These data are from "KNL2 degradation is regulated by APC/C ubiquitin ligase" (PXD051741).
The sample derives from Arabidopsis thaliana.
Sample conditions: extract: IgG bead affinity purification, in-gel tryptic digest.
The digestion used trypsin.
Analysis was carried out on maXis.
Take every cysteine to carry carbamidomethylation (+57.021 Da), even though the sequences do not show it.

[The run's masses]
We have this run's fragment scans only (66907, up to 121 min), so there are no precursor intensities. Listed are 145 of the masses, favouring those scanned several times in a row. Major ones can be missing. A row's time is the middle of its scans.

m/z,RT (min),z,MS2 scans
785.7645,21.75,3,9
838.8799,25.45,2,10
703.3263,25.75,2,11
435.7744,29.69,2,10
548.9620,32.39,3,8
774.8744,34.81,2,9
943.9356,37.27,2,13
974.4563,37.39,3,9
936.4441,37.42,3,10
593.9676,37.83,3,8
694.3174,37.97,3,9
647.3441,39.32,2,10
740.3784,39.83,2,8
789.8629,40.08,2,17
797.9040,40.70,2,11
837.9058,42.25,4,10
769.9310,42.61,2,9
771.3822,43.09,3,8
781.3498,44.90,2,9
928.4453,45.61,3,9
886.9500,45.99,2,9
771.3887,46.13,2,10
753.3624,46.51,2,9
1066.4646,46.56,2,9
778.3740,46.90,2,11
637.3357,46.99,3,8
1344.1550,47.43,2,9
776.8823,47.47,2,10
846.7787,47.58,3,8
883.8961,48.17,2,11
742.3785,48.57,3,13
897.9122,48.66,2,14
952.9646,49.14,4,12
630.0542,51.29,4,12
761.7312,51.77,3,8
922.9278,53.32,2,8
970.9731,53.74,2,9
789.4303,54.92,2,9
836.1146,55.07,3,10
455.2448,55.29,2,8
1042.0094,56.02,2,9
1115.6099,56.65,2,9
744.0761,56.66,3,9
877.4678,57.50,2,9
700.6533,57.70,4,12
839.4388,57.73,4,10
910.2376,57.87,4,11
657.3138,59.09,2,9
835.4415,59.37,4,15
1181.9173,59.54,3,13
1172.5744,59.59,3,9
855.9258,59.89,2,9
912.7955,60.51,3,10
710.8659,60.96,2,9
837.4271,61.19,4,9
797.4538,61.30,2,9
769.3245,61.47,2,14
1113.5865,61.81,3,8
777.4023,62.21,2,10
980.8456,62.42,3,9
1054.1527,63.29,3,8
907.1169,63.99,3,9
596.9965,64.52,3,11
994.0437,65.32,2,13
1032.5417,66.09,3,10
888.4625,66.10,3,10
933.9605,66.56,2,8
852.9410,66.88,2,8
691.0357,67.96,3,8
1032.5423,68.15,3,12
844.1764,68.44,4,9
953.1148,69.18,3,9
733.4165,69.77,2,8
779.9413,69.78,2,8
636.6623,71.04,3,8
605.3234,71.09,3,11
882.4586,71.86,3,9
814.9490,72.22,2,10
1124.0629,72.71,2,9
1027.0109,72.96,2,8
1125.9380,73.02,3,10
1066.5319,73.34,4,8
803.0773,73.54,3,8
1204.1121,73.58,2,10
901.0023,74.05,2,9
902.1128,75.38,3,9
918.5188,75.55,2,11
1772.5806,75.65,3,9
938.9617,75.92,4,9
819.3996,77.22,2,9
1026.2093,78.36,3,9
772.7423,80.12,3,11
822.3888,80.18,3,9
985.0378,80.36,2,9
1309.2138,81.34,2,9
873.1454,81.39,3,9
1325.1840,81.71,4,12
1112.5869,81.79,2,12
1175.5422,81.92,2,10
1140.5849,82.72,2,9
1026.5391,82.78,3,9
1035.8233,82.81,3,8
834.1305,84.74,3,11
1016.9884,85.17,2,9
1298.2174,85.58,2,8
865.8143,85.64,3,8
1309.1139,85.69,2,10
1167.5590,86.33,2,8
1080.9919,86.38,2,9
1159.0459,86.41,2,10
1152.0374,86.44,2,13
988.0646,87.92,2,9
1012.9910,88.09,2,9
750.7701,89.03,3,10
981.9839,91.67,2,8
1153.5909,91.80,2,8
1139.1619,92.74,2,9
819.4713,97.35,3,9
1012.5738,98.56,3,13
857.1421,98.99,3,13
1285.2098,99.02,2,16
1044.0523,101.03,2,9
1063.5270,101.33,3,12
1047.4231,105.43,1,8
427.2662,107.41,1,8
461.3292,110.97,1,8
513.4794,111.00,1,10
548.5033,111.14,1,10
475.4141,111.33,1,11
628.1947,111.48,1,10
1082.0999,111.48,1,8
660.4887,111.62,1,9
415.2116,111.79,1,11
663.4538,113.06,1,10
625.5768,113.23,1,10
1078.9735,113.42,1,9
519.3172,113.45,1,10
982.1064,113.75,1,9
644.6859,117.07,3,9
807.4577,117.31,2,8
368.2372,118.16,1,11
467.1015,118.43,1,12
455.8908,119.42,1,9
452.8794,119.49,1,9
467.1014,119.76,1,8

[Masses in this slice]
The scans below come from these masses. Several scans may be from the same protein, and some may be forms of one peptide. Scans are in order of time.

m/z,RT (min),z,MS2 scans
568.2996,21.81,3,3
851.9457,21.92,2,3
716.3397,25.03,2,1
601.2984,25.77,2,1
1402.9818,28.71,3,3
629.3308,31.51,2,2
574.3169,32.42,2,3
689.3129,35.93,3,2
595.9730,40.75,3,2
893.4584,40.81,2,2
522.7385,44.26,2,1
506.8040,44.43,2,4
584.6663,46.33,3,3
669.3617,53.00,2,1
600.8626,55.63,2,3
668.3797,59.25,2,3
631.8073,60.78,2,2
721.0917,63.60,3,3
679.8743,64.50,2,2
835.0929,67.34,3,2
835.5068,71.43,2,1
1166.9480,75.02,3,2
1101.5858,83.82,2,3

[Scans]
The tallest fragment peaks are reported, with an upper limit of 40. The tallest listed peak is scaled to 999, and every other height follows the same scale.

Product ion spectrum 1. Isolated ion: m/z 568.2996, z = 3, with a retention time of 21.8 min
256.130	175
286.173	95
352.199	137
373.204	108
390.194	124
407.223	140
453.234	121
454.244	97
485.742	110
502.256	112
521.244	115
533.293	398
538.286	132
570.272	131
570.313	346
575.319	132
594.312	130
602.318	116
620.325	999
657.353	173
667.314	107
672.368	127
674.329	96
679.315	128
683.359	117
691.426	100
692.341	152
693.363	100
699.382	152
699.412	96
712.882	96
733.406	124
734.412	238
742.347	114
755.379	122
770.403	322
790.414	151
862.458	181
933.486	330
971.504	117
Peak labels: y_5 = 533.293, y_6 +S = 620.325, y_7 +I = 733.406, y_8 +E = 862.458, y_9 +A = 933.486, b_7 = 770.403, b_9++ +AE = 485.742, y_6-H2O = 602.318
Peptide candidates:
- KKPSEEAAEISGTVEK [very likely, 90%]

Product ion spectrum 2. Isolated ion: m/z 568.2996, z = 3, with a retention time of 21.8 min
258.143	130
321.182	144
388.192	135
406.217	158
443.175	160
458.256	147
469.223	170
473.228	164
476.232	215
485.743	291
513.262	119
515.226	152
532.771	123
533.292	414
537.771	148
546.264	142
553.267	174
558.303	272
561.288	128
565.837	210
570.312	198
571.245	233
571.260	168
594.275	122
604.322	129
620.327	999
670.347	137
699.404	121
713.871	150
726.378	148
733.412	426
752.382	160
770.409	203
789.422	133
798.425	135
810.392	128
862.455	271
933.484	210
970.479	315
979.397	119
The same precursor as scan 1 and at about the same time. The peaks in common include that scan's b_7, b_9++, y_5, y_6, y_7, y_8 and y_9.
Peak labels: y_5 = 533.292, y_6 +S = 620.327, y_7 +I = 733.412, y_8 +E = 862.455, y_9 +A = 933.484, b_7 = 770.409, b_9 +AE = 970.479, b_9++ = 485.743, y_2-H2O = 258.143, y_4-H2O = 458.256, b_7-H2O = 752.382, internal-PSEE = 443.175
Peptide candidates:
- KKPSEEAAEISGTVEK [very likely, 90%]

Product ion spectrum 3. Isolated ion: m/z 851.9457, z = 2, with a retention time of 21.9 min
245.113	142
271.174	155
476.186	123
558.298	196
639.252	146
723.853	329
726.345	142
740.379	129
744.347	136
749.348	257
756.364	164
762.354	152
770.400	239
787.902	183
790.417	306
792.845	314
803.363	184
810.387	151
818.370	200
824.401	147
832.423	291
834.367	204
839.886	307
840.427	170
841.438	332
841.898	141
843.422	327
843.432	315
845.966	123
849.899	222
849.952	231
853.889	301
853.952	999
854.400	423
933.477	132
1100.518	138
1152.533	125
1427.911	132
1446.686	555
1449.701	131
Peak labels: y_9 = 933.477, y_14 = 1446.686, y_14++ = 723.853, y_15++ +K = 787.902, b_7 = 770.400, b_8 +A = 841.438, b_8-NH3 = 824.401, precursor-NH3++ = 843.432
Peptide candidates:
- KKPSEEAAEISGTVEK [very likely, 90%]

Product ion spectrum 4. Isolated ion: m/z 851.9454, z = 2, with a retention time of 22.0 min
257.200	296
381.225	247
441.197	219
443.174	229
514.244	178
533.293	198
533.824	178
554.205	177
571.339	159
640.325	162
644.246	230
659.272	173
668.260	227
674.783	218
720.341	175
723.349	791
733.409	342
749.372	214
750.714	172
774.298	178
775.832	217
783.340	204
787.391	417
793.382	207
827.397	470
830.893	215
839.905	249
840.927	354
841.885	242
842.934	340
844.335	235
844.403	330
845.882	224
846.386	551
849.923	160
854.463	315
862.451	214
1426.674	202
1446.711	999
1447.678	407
Same neutral mass as scan 1, in a different charge state and at about the same time. Recurring here: scan 1's y_5, y_7 and y_8.
Peak labels: y_5 = 533.293, y_7 +IS = 733.409, y_8 +E = 862.451, b_2 +KK = 257.200, precursor-H2O++ = 842.934, internal-PSEE = 443.174
Peptide candidates:
- KKPSEEAAEISGTVEK [very likely, 90%]

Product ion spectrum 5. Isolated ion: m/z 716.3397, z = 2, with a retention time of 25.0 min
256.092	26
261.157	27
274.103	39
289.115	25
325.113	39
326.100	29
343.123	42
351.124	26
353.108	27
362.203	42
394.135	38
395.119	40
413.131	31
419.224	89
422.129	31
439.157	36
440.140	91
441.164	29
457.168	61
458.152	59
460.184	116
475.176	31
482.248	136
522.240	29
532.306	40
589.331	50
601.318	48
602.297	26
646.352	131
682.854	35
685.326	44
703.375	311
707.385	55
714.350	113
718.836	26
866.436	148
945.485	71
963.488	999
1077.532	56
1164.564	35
Peak labels: b_4 = 475.176
Peptide candidates:
- EEDTAAQNTSLPR [toss-up, 60%]
- anything else [toss-up, 40%]

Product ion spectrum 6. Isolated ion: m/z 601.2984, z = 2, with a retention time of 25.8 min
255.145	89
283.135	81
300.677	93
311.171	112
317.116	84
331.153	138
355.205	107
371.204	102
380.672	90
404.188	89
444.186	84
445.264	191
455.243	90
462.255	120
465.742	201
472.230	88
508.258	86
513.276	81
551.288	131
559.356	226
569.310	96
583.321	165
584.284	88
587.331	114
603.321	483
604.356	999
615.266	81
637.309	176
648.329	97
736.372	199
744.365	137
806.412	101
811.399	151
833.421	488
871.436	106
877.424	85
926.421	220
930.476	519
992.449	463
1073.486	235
Peak labels: no assignments
Peptide candidates: no reliable match

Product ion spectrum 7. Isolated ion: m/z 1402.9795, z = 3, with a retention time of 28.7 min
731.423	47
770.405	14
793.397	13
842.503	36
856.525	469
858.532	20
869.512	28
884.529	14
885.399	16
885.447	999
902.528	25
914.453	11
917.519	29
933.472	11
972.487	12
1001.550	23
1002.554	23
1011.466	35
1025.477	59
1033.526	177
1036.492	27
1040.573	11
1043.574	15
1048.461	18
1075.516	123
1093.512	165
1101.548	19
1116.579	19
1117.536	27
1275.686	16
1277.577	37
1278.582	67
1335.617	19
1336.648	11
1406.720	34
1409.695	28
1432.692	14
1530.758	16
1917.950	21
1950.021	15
Peak labels: no assignments
Peptide candidates: no confident match

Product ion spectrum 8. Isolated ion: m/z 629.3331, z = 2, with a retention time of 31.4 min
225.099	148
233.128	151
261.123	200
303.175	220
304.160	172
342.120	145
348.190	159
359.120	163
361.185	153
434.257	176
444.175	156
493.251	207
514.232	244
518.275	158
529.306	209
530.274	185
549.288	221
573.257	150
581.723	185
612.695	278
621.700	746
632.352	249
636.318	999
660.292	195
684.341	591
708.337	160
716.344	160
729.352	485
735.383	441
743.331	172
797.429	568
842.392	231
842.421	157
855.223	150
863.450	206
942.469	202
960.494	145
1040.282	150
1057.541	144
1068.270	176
Peak labels: y_4 = 514.232, y_6 +GL = 684.341, y_7 +L = 797.429, y_8 +Y = 960.494, y_9 +P = 1057.541, y_8-H2O = 942.469
Peptide candidates:
- LSPYLGLSHDR [near certain, 99%]

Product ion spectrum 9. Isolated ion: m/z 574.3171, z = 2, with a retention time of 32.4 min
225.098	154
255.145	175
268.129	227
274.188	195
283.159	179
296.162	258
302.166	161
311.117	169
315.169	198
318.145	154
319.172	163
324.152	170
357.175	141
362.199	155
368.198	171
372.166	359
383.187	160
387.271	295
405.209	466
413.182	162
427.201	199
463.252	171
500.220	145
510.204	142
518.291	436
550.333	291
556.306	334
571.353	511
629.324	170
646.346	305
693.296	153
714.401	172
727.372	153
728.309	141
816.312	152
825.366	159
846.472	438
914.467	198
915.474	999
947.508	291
Peak labels: y_4 = 405.209, y_5 +L = 518.291, y_6 +Q = 646.346, y_8 +SL = 846.472, y_9 +T = 947.508, b_3 +SLT = 302.166, y_6-NH3 = 629.324, y_6-NH3++ = 315.169
Peptide candidates:
- SLTSLQLSGNK [near certain, 99%]

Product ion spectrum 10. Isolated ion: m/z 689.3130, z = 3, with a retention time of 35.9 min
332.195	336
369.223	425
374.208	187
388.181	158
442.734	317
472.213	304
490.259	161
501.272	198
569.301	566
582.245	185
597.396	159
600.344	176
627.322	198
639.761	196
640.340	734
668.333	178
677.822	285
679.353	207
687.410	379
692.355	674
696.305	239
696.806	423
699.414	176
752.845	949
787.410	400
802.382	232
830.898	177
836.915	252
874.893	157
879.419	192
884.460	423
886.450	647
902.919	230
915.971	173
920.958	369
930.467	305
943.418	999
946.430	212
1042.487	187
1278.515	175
Peak labels: y_4 = 490.259, y_5 +H = 627.322, y_9++ = 582.245, y_10 +D = 1278.515, y_10++ = 639.761, y_11++ +L = 696.305, y_12++ +I = 752.845, y_13++ +V = 802.382, y_14++ +G = 830.898, y_16++ +GS = 902.919, y_17++ +S = 946.430
Peptide candidates:
- SSSGSGVILDDCNFHESVR [near certain, 99%]

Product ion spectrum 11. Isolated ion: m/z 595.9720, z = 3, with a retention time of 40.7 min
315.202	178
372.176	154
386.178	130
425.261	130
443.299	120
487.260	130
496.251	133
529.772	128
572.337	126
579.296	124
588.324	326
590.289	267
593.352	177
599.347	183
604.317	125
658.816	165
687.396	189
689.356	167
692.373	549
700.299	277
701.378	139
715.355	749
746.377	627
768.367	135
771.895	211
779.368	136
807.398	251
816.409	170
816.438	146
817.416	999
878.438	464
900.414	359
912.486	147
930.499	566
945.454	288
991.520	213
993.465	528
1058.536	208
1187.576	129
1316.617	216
Peak labels: y_3 +PAK = 315.202, y_4 +K = 443.299, y_5 +E = 572.337, y_6 +E = 701.378, y_7 +D = 816.409, y_8 +E = 945.454, y_9 +I = 1058.536, y_9++ = 529.772, y_10 +E = 1187.576, y_11 +E = 1316.617, y_11++ = 658.816, y_12++ +I = 715.355, y_13++ +I = 771.895, b_6 = 599.347, precursor-NH3+++ = 590.289, internal-IEE = 372.176
Peptide candidates:
- SGVIIEEIEDEEKPAK [very likely, 90%]

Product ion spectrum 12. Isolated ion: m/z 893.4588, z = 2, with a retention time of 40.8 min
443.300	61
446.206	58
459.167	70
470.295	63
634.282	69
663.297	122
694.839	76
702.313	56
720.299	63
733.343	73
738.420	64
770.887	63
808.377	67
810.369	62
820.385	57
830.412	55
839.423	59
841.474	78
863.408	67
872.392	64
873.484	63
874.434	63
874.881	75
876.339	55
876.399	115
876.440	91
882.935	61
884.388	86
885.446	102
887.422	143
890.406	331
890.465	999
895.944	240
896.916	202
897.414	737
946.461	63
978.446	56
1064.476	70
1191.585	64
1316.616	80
Peak labels: y_4 = 443.300, y_11 = 1316.616, b_5 = 470.295, b_8 +EEI = 841.474
Peptide candidates:
- SGVIIEEIEDEEKPAK [toss-up, 60%]
- anything else [toss-up, 40%]

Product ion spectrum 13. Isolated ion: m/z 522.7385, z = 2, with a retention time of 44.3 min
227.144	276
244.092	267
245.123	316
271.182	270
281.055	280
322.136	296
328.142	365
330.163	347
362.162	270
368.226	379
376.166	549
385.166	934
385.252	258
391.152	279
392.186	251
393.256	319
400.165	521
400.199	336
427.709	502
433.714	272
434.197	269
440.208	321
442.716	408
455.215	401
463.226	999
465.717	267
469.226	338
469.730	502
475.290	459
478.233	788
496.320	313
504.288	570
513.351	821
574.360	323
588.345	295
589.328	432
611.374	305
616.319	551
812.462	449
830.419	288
Peak labels: no assignments
Peptide candidates: no reliable match

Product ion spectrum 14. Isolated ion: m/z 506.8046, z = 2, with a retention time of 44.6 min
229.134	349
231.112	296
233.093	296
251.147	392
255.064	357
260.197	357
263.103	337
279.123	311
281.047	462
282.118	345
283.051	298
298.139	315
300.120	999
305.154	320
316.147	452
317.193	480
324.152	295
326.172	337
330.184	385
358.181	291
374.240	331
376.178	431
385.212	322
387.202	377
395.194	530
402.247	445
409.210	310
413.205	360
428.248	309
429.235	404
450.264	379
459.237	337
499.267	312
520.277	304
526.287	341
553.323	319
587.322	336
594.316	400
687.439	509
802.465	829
Peak labels: y_2 +IK = 260.197, y_3 +N = 374.240, y_6 +SLL = 687.439, y_7 +D = 802.465, y_8++ +P = 450.264, b_3 +IPD = 326.172, b_4 +S = 413.205, b_5 +L = 526.287, b_4-H2O = 395.194, internal-PDS = 300.120, internal-SLLN = 428.248, internal-DSLL = 429.235
Peptide candidates:
- IPDSLLNIK [near certain, 98%]

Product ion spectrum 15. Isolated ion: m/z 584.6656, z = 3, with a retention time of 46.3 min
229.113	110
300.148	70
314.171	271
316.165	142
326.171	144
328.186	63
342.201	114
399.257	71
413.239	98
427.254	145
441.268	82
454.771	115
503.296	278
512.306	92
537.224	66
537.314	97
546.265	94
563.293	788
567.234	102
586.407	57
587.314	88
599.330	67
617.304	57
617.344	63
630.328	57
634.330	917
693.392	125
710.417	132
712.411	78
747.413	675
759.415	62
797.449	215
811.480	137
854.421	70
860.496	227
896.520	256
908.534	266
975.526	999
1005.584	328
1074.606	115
Peak labels: y_7 = 811.480, y_8 +P = 908.534, y_8++ = 454.771, y_9 +P = 1005.584, y_9++ = 503.296, b_3-H2O = 316.165, b_6-H2O = 587.314, internal-PPPAHV = 599.330
Peptide candidates:
- VSFITGAAPPPAHVIFK [toss-up, 60%]
- anything else [toss-up, 40%]

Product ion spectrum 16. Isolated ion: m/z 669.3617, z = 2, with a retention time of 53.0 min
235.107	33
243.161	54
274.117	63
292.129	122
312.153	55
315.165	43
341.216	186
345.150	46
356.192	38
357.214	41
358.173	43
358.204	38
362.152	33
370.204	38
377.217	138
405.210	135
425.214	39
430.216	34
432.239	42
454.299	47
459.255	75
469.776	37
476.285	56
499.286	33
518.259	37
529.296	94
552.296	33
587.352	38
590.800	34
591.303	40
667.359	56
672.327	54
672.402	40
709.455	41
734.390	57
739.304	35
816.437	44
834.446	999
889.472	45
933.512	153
Peak labels: y_8 = 834.446, y_9 +V = 933.512, b_2 +FS = 235.107, b_3 +G = 292.129, b_4 +L = 405.210, y_3-NH3 = 358.204, y_8-H2O = 816.437, b_3-H2O = 274.117, a_4 = 377.217, internal-SGLV = 357.214
Peptide candidates:
- FSGLVPASFGSLR [very likely, 90%]

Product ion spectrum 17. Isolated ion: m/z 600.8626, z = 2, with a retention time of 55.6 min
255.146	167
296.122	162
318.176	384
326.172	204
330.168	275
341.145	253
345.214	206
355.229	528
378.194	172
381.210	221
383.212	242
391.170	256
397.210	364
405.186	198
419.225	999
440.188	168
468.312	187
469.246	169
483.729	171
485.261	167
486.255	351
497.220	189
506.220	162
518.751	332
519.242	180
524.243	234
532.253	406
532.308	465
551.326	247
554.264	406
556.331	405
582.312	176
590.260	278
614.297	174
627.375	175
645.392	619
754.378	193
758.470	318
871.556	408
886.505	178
Peak labels: y_3 +GNK = 318.176, y_4 +T = 419.225, y_5 +I = 532.308, y_6 +L = 645.392, y_7 +L = 758.470, y_8 +L = 871.556, b_3 +SLE = 330.168, b_5 +LL = 556.331, y_6-H2O = 627.375
Peptide candidates:
- SLELLLITGNK [near certain, 99%]

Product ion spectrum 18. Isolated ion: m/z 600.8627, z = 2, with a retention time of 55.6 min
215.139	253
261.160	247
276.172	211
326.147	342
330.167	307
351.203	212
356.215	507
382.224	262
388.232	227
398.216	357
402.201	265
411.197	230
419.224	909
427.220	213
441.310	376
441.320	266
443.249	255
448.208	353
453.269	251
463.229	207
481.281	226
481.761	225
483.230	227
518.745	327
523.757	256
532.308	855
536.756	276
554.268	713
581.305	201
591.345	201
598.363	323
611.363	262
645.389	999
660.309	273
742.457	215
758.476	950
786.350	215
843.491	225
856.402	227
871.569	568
Same precursor as scan 17 and at about the same time. Shared peaks include that scan's b_3, y_4, y_5, y_6, y_7 and y_8.
Peak labels: y_2 +NK = 261.160, y_4 +TG = 419.224, y_5 +I = 532.308, y_6 +L = 645.389, y_7 +L = 758.476, y_8 +L = 871.569, b_3 +SLE = 330.167, b_4 +L = 443.249, y_4-NH3 = 402.201, internal-LEL = 356.215, internal-LLIT = 441.310
Peptide candidates:
- SLELLLITGNK [near certain, 99%]

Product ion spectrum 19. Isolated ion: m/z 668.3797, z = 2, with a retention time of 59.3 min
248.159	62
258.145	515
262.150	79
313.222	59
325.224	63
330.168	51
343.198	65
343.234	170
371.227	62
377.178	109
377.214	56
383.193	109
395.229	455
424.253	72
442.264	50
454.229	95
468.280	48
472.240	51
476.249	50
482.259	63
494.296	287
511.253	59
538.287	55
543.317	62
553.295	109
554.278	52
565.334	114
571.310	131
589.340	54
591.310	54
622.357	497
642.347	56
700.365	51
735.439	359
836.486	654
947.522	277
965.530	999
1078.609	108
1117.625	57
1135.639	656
Peak labels: y_2 +TK = 248.159, y_7 = 836.486, y_8 +E = 965.530, b_3 +ELK = 371.227, b_5 +EA = 571.310, y_8-H2O = 947.522, b_4-H2O = 482.259, b_5-H2O = 553.295, b_5-NH3 = 554.278, b_6-H2O = 700.365, a_3 = 343.234, a_5 = 543.317, internal-LKEA = 442.264, internal-KEAF = 476.249
Peptide candidates:
- ELKEAFKELTK [very likely, 85%]
- anything else [long shot, 15%]

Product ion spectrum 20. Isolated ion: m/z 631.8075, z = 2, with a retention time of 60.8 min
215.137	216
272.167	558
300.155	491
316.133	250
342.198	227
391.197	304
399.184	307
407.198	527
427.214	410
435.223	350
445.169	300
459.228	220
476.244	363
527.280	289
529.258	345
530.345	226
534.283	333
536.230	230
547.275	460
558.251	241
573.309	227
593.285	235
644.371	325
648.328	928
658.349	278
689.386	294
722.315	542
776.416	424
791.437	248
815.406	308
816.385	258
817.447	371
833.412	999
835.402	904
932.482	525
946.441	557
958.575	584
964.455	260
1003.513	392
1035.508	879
Peak labels: y_3 +EMK = 407.198, y_4 +E = 536.230, y_5 +W = 722.315, y_6 +L = 835.402, b_3 +DAL = 300.155, y_7-NH3 = 946.441, internal-WEE = 445.169, internal-LWEE = 558.251
Peptide candidates:
- DALQLWEEMK [near certain, 99%]

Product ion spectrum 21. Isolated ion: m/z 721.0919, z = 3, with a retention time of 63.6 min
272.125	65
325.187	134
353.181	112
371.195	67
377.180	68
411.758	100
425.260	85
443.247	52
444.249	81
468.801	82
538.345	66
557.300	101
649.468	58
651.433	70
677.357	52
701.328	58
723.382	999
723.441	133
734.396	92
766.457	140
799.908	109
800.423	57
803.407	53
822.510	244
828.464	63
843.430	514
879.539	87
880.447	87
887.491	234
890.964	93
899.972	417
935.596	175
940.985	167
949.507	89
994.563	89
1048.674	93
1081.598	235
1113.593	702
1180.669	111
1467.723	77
Peak labels: y_6 = 677.357, y_8 +PL = 887.491, y_8++ = 444.249, y_10 +PE = 1113.593, y_10++ = 557.300, b_7 = 723.441, b_8 +V = 822.510, b_8++ = 411.758, b_9 +L = 935.596, b_10 +I = 1048.674, internal-PILVLI = 649.468
Peptide candidates:
- GDKVPILVLIPEPLTQSVSR [very likely, 90%]

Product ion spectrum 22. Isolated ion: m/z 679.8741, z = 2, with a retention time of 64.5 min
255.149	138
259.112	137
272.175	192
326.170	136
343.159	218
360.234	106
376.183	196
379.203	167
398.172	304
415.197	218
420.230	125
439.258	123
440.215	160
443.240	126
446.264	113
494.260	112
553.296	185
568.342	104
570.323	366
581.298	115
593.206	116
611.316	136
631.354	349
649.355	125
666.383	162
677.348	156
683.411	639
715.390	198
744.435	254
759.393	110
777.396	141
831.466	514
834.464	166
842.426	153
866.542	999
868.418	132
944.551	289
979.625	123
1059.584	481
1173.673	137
Peak labels: y_4 = 446.264, y_6 +NA = 631.354, y_7 +I = 744.435, y_8 +S = 831.466, y_9 +L = 944.551, y_10 +D = 1059.584, b_3 +WLD = 415.197, b_7 = 842.426, a_2 = 272.175
Peptide candidates:
- WLDLSINALTGR [near certain, 99%]

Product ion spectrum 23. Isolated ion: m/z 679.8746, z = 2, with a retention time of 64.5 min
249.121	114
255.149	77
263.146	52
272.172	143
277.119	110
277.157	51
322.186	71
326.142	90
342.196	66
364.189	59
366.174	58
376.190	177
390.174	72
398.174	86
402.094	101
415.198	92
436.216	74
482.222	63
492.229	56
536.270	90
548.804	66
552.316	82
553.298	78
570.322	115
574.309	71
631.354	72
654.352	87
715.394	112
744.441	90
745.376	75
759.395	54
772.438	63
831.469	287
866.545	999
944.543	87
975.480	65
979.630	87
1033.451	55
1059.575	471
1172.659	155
Same precursor as scan 22 and at about the same time. The peaks in common include scan 22's b_3, y_6, y_7, y_8, y_9 and y_10.
Peak labels: y_6 = 631.354, y_7 +I = 744.441, y_8 +S = 831.469, y_9 +L = 944.543, y_10 +D = 1059.575, y_11 +L = 1172.659, b_3 +WLD = 415.198, a_2 = 272.172
Peptide candidates:
- WLDLSINALTGR [near certain, 99%]

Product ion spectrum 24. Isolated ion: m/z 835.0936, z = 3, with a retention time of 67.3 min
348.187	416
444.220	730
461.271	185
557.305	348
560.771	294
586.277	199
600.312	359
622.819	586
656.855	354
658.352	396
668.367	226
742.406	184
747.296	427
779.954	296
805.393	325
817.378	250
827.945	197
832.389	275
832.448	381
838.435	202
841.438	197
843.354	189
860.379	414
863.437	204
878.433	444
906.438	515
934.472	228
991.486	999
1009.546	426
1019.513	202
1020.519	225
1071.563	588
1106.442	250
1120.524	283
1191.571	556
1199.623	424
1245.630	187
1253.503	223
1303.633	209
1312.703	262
Peak labels: y_3 +SNK = 348.187, y_4 +L = 461.271, y_7 +CEI = 863.437, y_8 +A = 934.472, y_9 +G = 991.486, y_10 +E = 1120.524, y_10++ = 560.771, y_11 +A = 1191.571, b_9 = 1071.563, b_10 +Q = 1199.623, b_10++ = 600.312, b_11 +I = 1312.703, b_11++ = 656.855
Peptide candidates:
- VIFADHQFLQIAEGACEILSNK [very likely, 90%]

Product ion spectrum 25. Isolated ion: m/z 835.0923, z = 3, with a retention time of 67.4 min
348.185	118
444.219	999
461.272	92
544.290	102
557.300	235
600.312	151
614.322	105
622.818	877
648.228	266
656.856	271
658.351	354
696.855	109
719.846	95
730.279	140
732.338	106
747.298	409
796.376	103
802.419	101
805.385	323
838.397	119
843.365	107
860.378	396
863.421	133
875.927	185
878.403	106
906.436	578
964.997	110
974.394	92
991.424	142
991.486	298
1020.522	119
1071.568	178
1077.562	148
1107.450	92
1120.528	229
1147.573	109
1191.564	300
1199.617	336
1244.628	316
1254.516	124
The same precursor as scan 24 and at about the same time. The peaks in common include that scan's b_10++, b_11++, y_3, y_4, y_7, y_9, y_10 and y_11.
Peak labels: y_3 +SNK = 348.185, y_4 +L = 461.272, y_7 +CEI = 863.421, y_9 +GA = 991.486, y_10 +E = 1120.528, y_11 +A = 1191.564, b_9 = 1071.568, b_10 +Q = 1199.617, b_10++ = 600.312, b_11++ +I = 656.856
Peptide candidates:
- VIFADHQFLQIAEGACEILSNK [very likely, 90%]

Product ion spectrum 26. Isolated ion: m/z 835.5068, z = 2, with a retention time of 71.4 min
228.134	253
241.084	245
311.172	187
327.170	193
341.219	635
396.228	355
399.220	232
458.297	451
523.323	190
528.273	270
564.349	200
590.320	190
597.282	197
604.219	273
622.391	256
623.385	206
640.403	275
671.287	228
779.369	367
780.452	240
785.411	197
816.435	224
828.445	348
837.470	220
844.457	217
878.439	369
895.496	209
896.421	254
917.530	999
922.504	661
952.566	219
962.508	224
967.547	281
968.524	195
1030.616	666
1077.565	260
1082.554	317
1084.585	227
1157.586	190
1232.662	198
Peak labels: y_4 = 458.297, y_9 = 917.530, y_10 +L = 1030.616, b_2 +NI = 228.134, b_3 +L = 341.219, b_6 +LSV = 640.403, b_5-H2O = 523.323, b_6-H2O = 622.391
Peptide candidates:
- NILLSVLGSTLTPITK [very likely, 90%]

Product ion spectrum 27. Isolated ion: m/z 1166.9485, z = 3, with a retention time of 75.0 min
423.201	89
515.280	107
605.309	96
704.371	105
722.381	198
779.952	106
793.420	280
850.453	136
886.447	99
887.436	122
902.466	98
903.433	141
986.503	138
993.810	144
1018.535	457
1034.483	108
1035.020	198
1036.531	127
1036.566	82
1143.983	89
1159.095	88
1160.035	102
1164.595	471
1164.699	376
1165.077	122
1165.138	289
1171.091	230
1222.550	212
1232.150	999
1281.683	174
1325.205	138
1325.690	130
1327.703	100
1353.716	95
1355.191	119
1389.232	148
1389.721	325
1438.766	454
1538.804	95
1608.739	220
Peak labels: y_19++ = 1035.020, y_23++ = 1232.150, y_24++ +V = 1281.683, y_25++ +S = 1325.205, y_26++ +G = 1353.716, y_27++ +A = 1389.232, y_28++ +V = 1438.766, y_30++ +SL = 1538.804, b_3 +FFQ = 423.201, b_6 +SLV = 722.381, b_7 +A = 793.420, b_8 +G = 850.453, b_10 +SV = 1036.531, b_5-H2O = 605.309, b_6-H2O = 704.371, b_10-H2O = 1018.535, y_27++ isotope = 1389.721
Peptide candidates:
- FFQSLVAGSVPVVVGPPNIEEFAPASDSFLHIK [very likely, 90%]

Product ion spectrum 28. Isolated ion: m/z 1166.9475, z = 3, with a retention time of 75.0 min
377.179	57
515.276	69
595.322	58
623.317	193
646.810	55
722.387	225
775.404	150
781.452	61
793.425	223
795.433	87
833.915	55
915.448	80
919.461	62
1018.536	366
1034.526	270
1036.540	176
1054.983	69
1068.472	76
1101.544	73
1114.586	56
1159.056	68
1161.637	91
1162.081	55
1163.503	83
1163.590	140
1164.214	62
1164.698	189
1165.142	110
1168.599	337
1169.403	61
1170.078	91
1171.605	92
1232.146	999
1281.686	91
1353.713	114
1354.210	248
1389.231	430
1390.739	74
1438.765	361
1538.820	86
The same precursor as scan 27 and at about the same time. Shared peaks include that scan's b_7, b_10, y_23++, y_24++, y_26++, y_27++, y_28++ and y_30++.
Peak labels: y_10 = 1114.586, y_23++ = 1232.146, y_24++ +V = 1281.686, y_26++ +GS = 1353.713, y_27++ +A = 1389.231, y_28++ +V = 1438.765, y_30++ +SL = 1538.820, b_5 = 623.317, b_6 +V = 722.387, b_7 +A = 793.425, b_10 +GSV = 1036.540, y_11-NH3 = 1168.599, b_9-H2O = 919.461, b_10-H2O = 1018.536, a_5 = 595.322, y_26++ isotope = 1354.210
Peptide candidates:
- FFQSLVAGSVPVVVGPPNIEEFAPASDSFLHIK [toss-up, 60%]
- anything else [toss-up, 40%]

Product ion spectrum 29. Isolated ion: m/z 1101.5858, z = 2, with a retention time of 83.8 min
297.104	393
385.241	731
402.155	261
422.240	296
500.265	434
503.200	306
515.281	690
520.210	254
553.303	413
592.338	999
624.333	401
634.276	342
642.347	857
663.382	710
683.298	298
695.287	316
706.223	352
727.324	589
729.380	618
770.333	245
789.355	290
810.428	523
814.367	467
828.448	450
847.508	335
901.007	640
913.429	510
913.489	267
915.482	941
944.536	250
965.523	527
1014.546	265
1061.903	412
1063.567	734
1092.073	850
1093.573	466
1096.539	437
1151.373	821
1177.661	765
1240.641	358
Peak labels: y_3 +FQK = 422.240, y_5 +GL = 592.338, y_6 +A = 663.382, y_8 +AL = 847.508, y_10 +TD = 1063.567, y_17++ = 901.007, y_18++ +S = 944.536, b_4 = 402.155, b_7 +PLD = 727.324, b_8 +S = 814.367, b_9 +V = 913.429, b_12 +LLT = 1240.641
Peptide candidates:
- ANESPLDSVLLTDALAGLFQK [near certain, 99%]

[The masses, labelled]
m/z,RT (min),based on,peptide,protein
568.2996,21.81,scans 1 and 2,KKPSEEAAEISGTVEK,FK506-binding protein (A0A178V311)
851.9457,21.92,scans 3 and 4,KKPSEEAAEISGTVEK,FK506-binding protein (A0A178V311)
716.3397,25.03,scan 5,EEDTAAQNTSLPR (uncertain),"Protein kinase domain-containing protein (A0A384KAM9), if the peptide is right"
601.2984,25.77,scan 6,unassigned,-
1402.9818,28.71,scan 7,unassigned,-
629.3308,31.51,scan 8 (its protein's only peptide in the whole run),LSPYLGLSHDR,PDIL5-4 (rests on one peptide)
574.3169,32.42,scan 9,SLTSLQLSGNK,Leucine-rich repeat-containing N-terminal plant-type domain-containing protein (A0A5S9Y7G5)
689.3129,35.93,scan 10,SSSGSGVILDDCNFHESVR,AP4M
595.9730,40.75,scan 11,SGVIIEEIEDEEKPAK,FK506-binding protein (A0A178V311)
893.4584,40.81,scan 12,SGVIIEEIEDEEKPAK (uncertain),"FK506-binding protein (A0A178V311), if the peptide is right"
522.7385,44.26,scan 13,unassigned,-
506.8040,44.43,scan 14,IPDSLLNIK,Leucine-rich repeat-containing N-terminal plant-type domain-containing protein (A0A5S9Y7G5)
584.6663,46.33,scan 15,VSFITGAAPPPAHVIFK (uncertain),"AAE1, if the peptide is right"
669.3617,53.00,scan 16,FSGLVPASFGSLR,Leucine-rich repeat-containing N-terminal plant-type domain-containing protein (A0A5S9Y7G5)
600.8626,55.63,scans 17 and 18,SLELLLITGNK,Leucine-rich repeat-containing N-terminal plant-type domain-containing protein (A0A5S9Y7G5)
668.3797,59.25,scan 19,ELKEAFKELTK,HSP90-7
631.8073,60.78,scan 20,DALQLWEEMK,At5g46580
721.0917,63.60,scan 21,GDKVPILVLIPEPLTQSVSR,AAE1
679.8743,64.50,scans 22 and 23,WLDLSINALTGR,Leucine-rich repeat-containing N-terminal plant-type domain-containing protein (A0A5S9Y7G5)
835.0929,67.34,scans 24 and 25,VIFADHQFLQIAEGACEILSNK,AAE1
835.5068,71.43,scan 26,NILLSVLGSTLTPITK,Uncharacterized protein At2g18900 (O64620)
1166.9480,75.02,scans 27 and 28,FFQSLVAGSVPVVVGPPNIEEFAPASDSFLHIK,-
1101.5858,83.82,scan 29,ANESPLDSVLLTDALAGLFQK,NERD

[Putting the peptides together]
- Scans 1, 2, 3, 4 and 11: 2 peptides of FK506-binding protein (AXX17_At4g29260, A0A178V311). These scans cover residues 158-173 and 338-353 of its 477 residues. Scan 12 may belong here too.
- Scans 9, 14, 16, 17, 18, 22 and 23: 5 peptides of Leucine-rich repeat-containing N-terminal plant-type domain-containing protein (C24_LOCUS22965, A0A5S9Y7G5). These scans cover residues 108-118, 168-180, 277-287 and 520-540 of its 589 residues.
- Scans 21, 24 and 25: 2 peptides of Butanoate--CoA ligase AAE1 (AAE1, F4HUK6). These scans cover residues 116-157 of its 556 residues. Scan 15 may belong here too.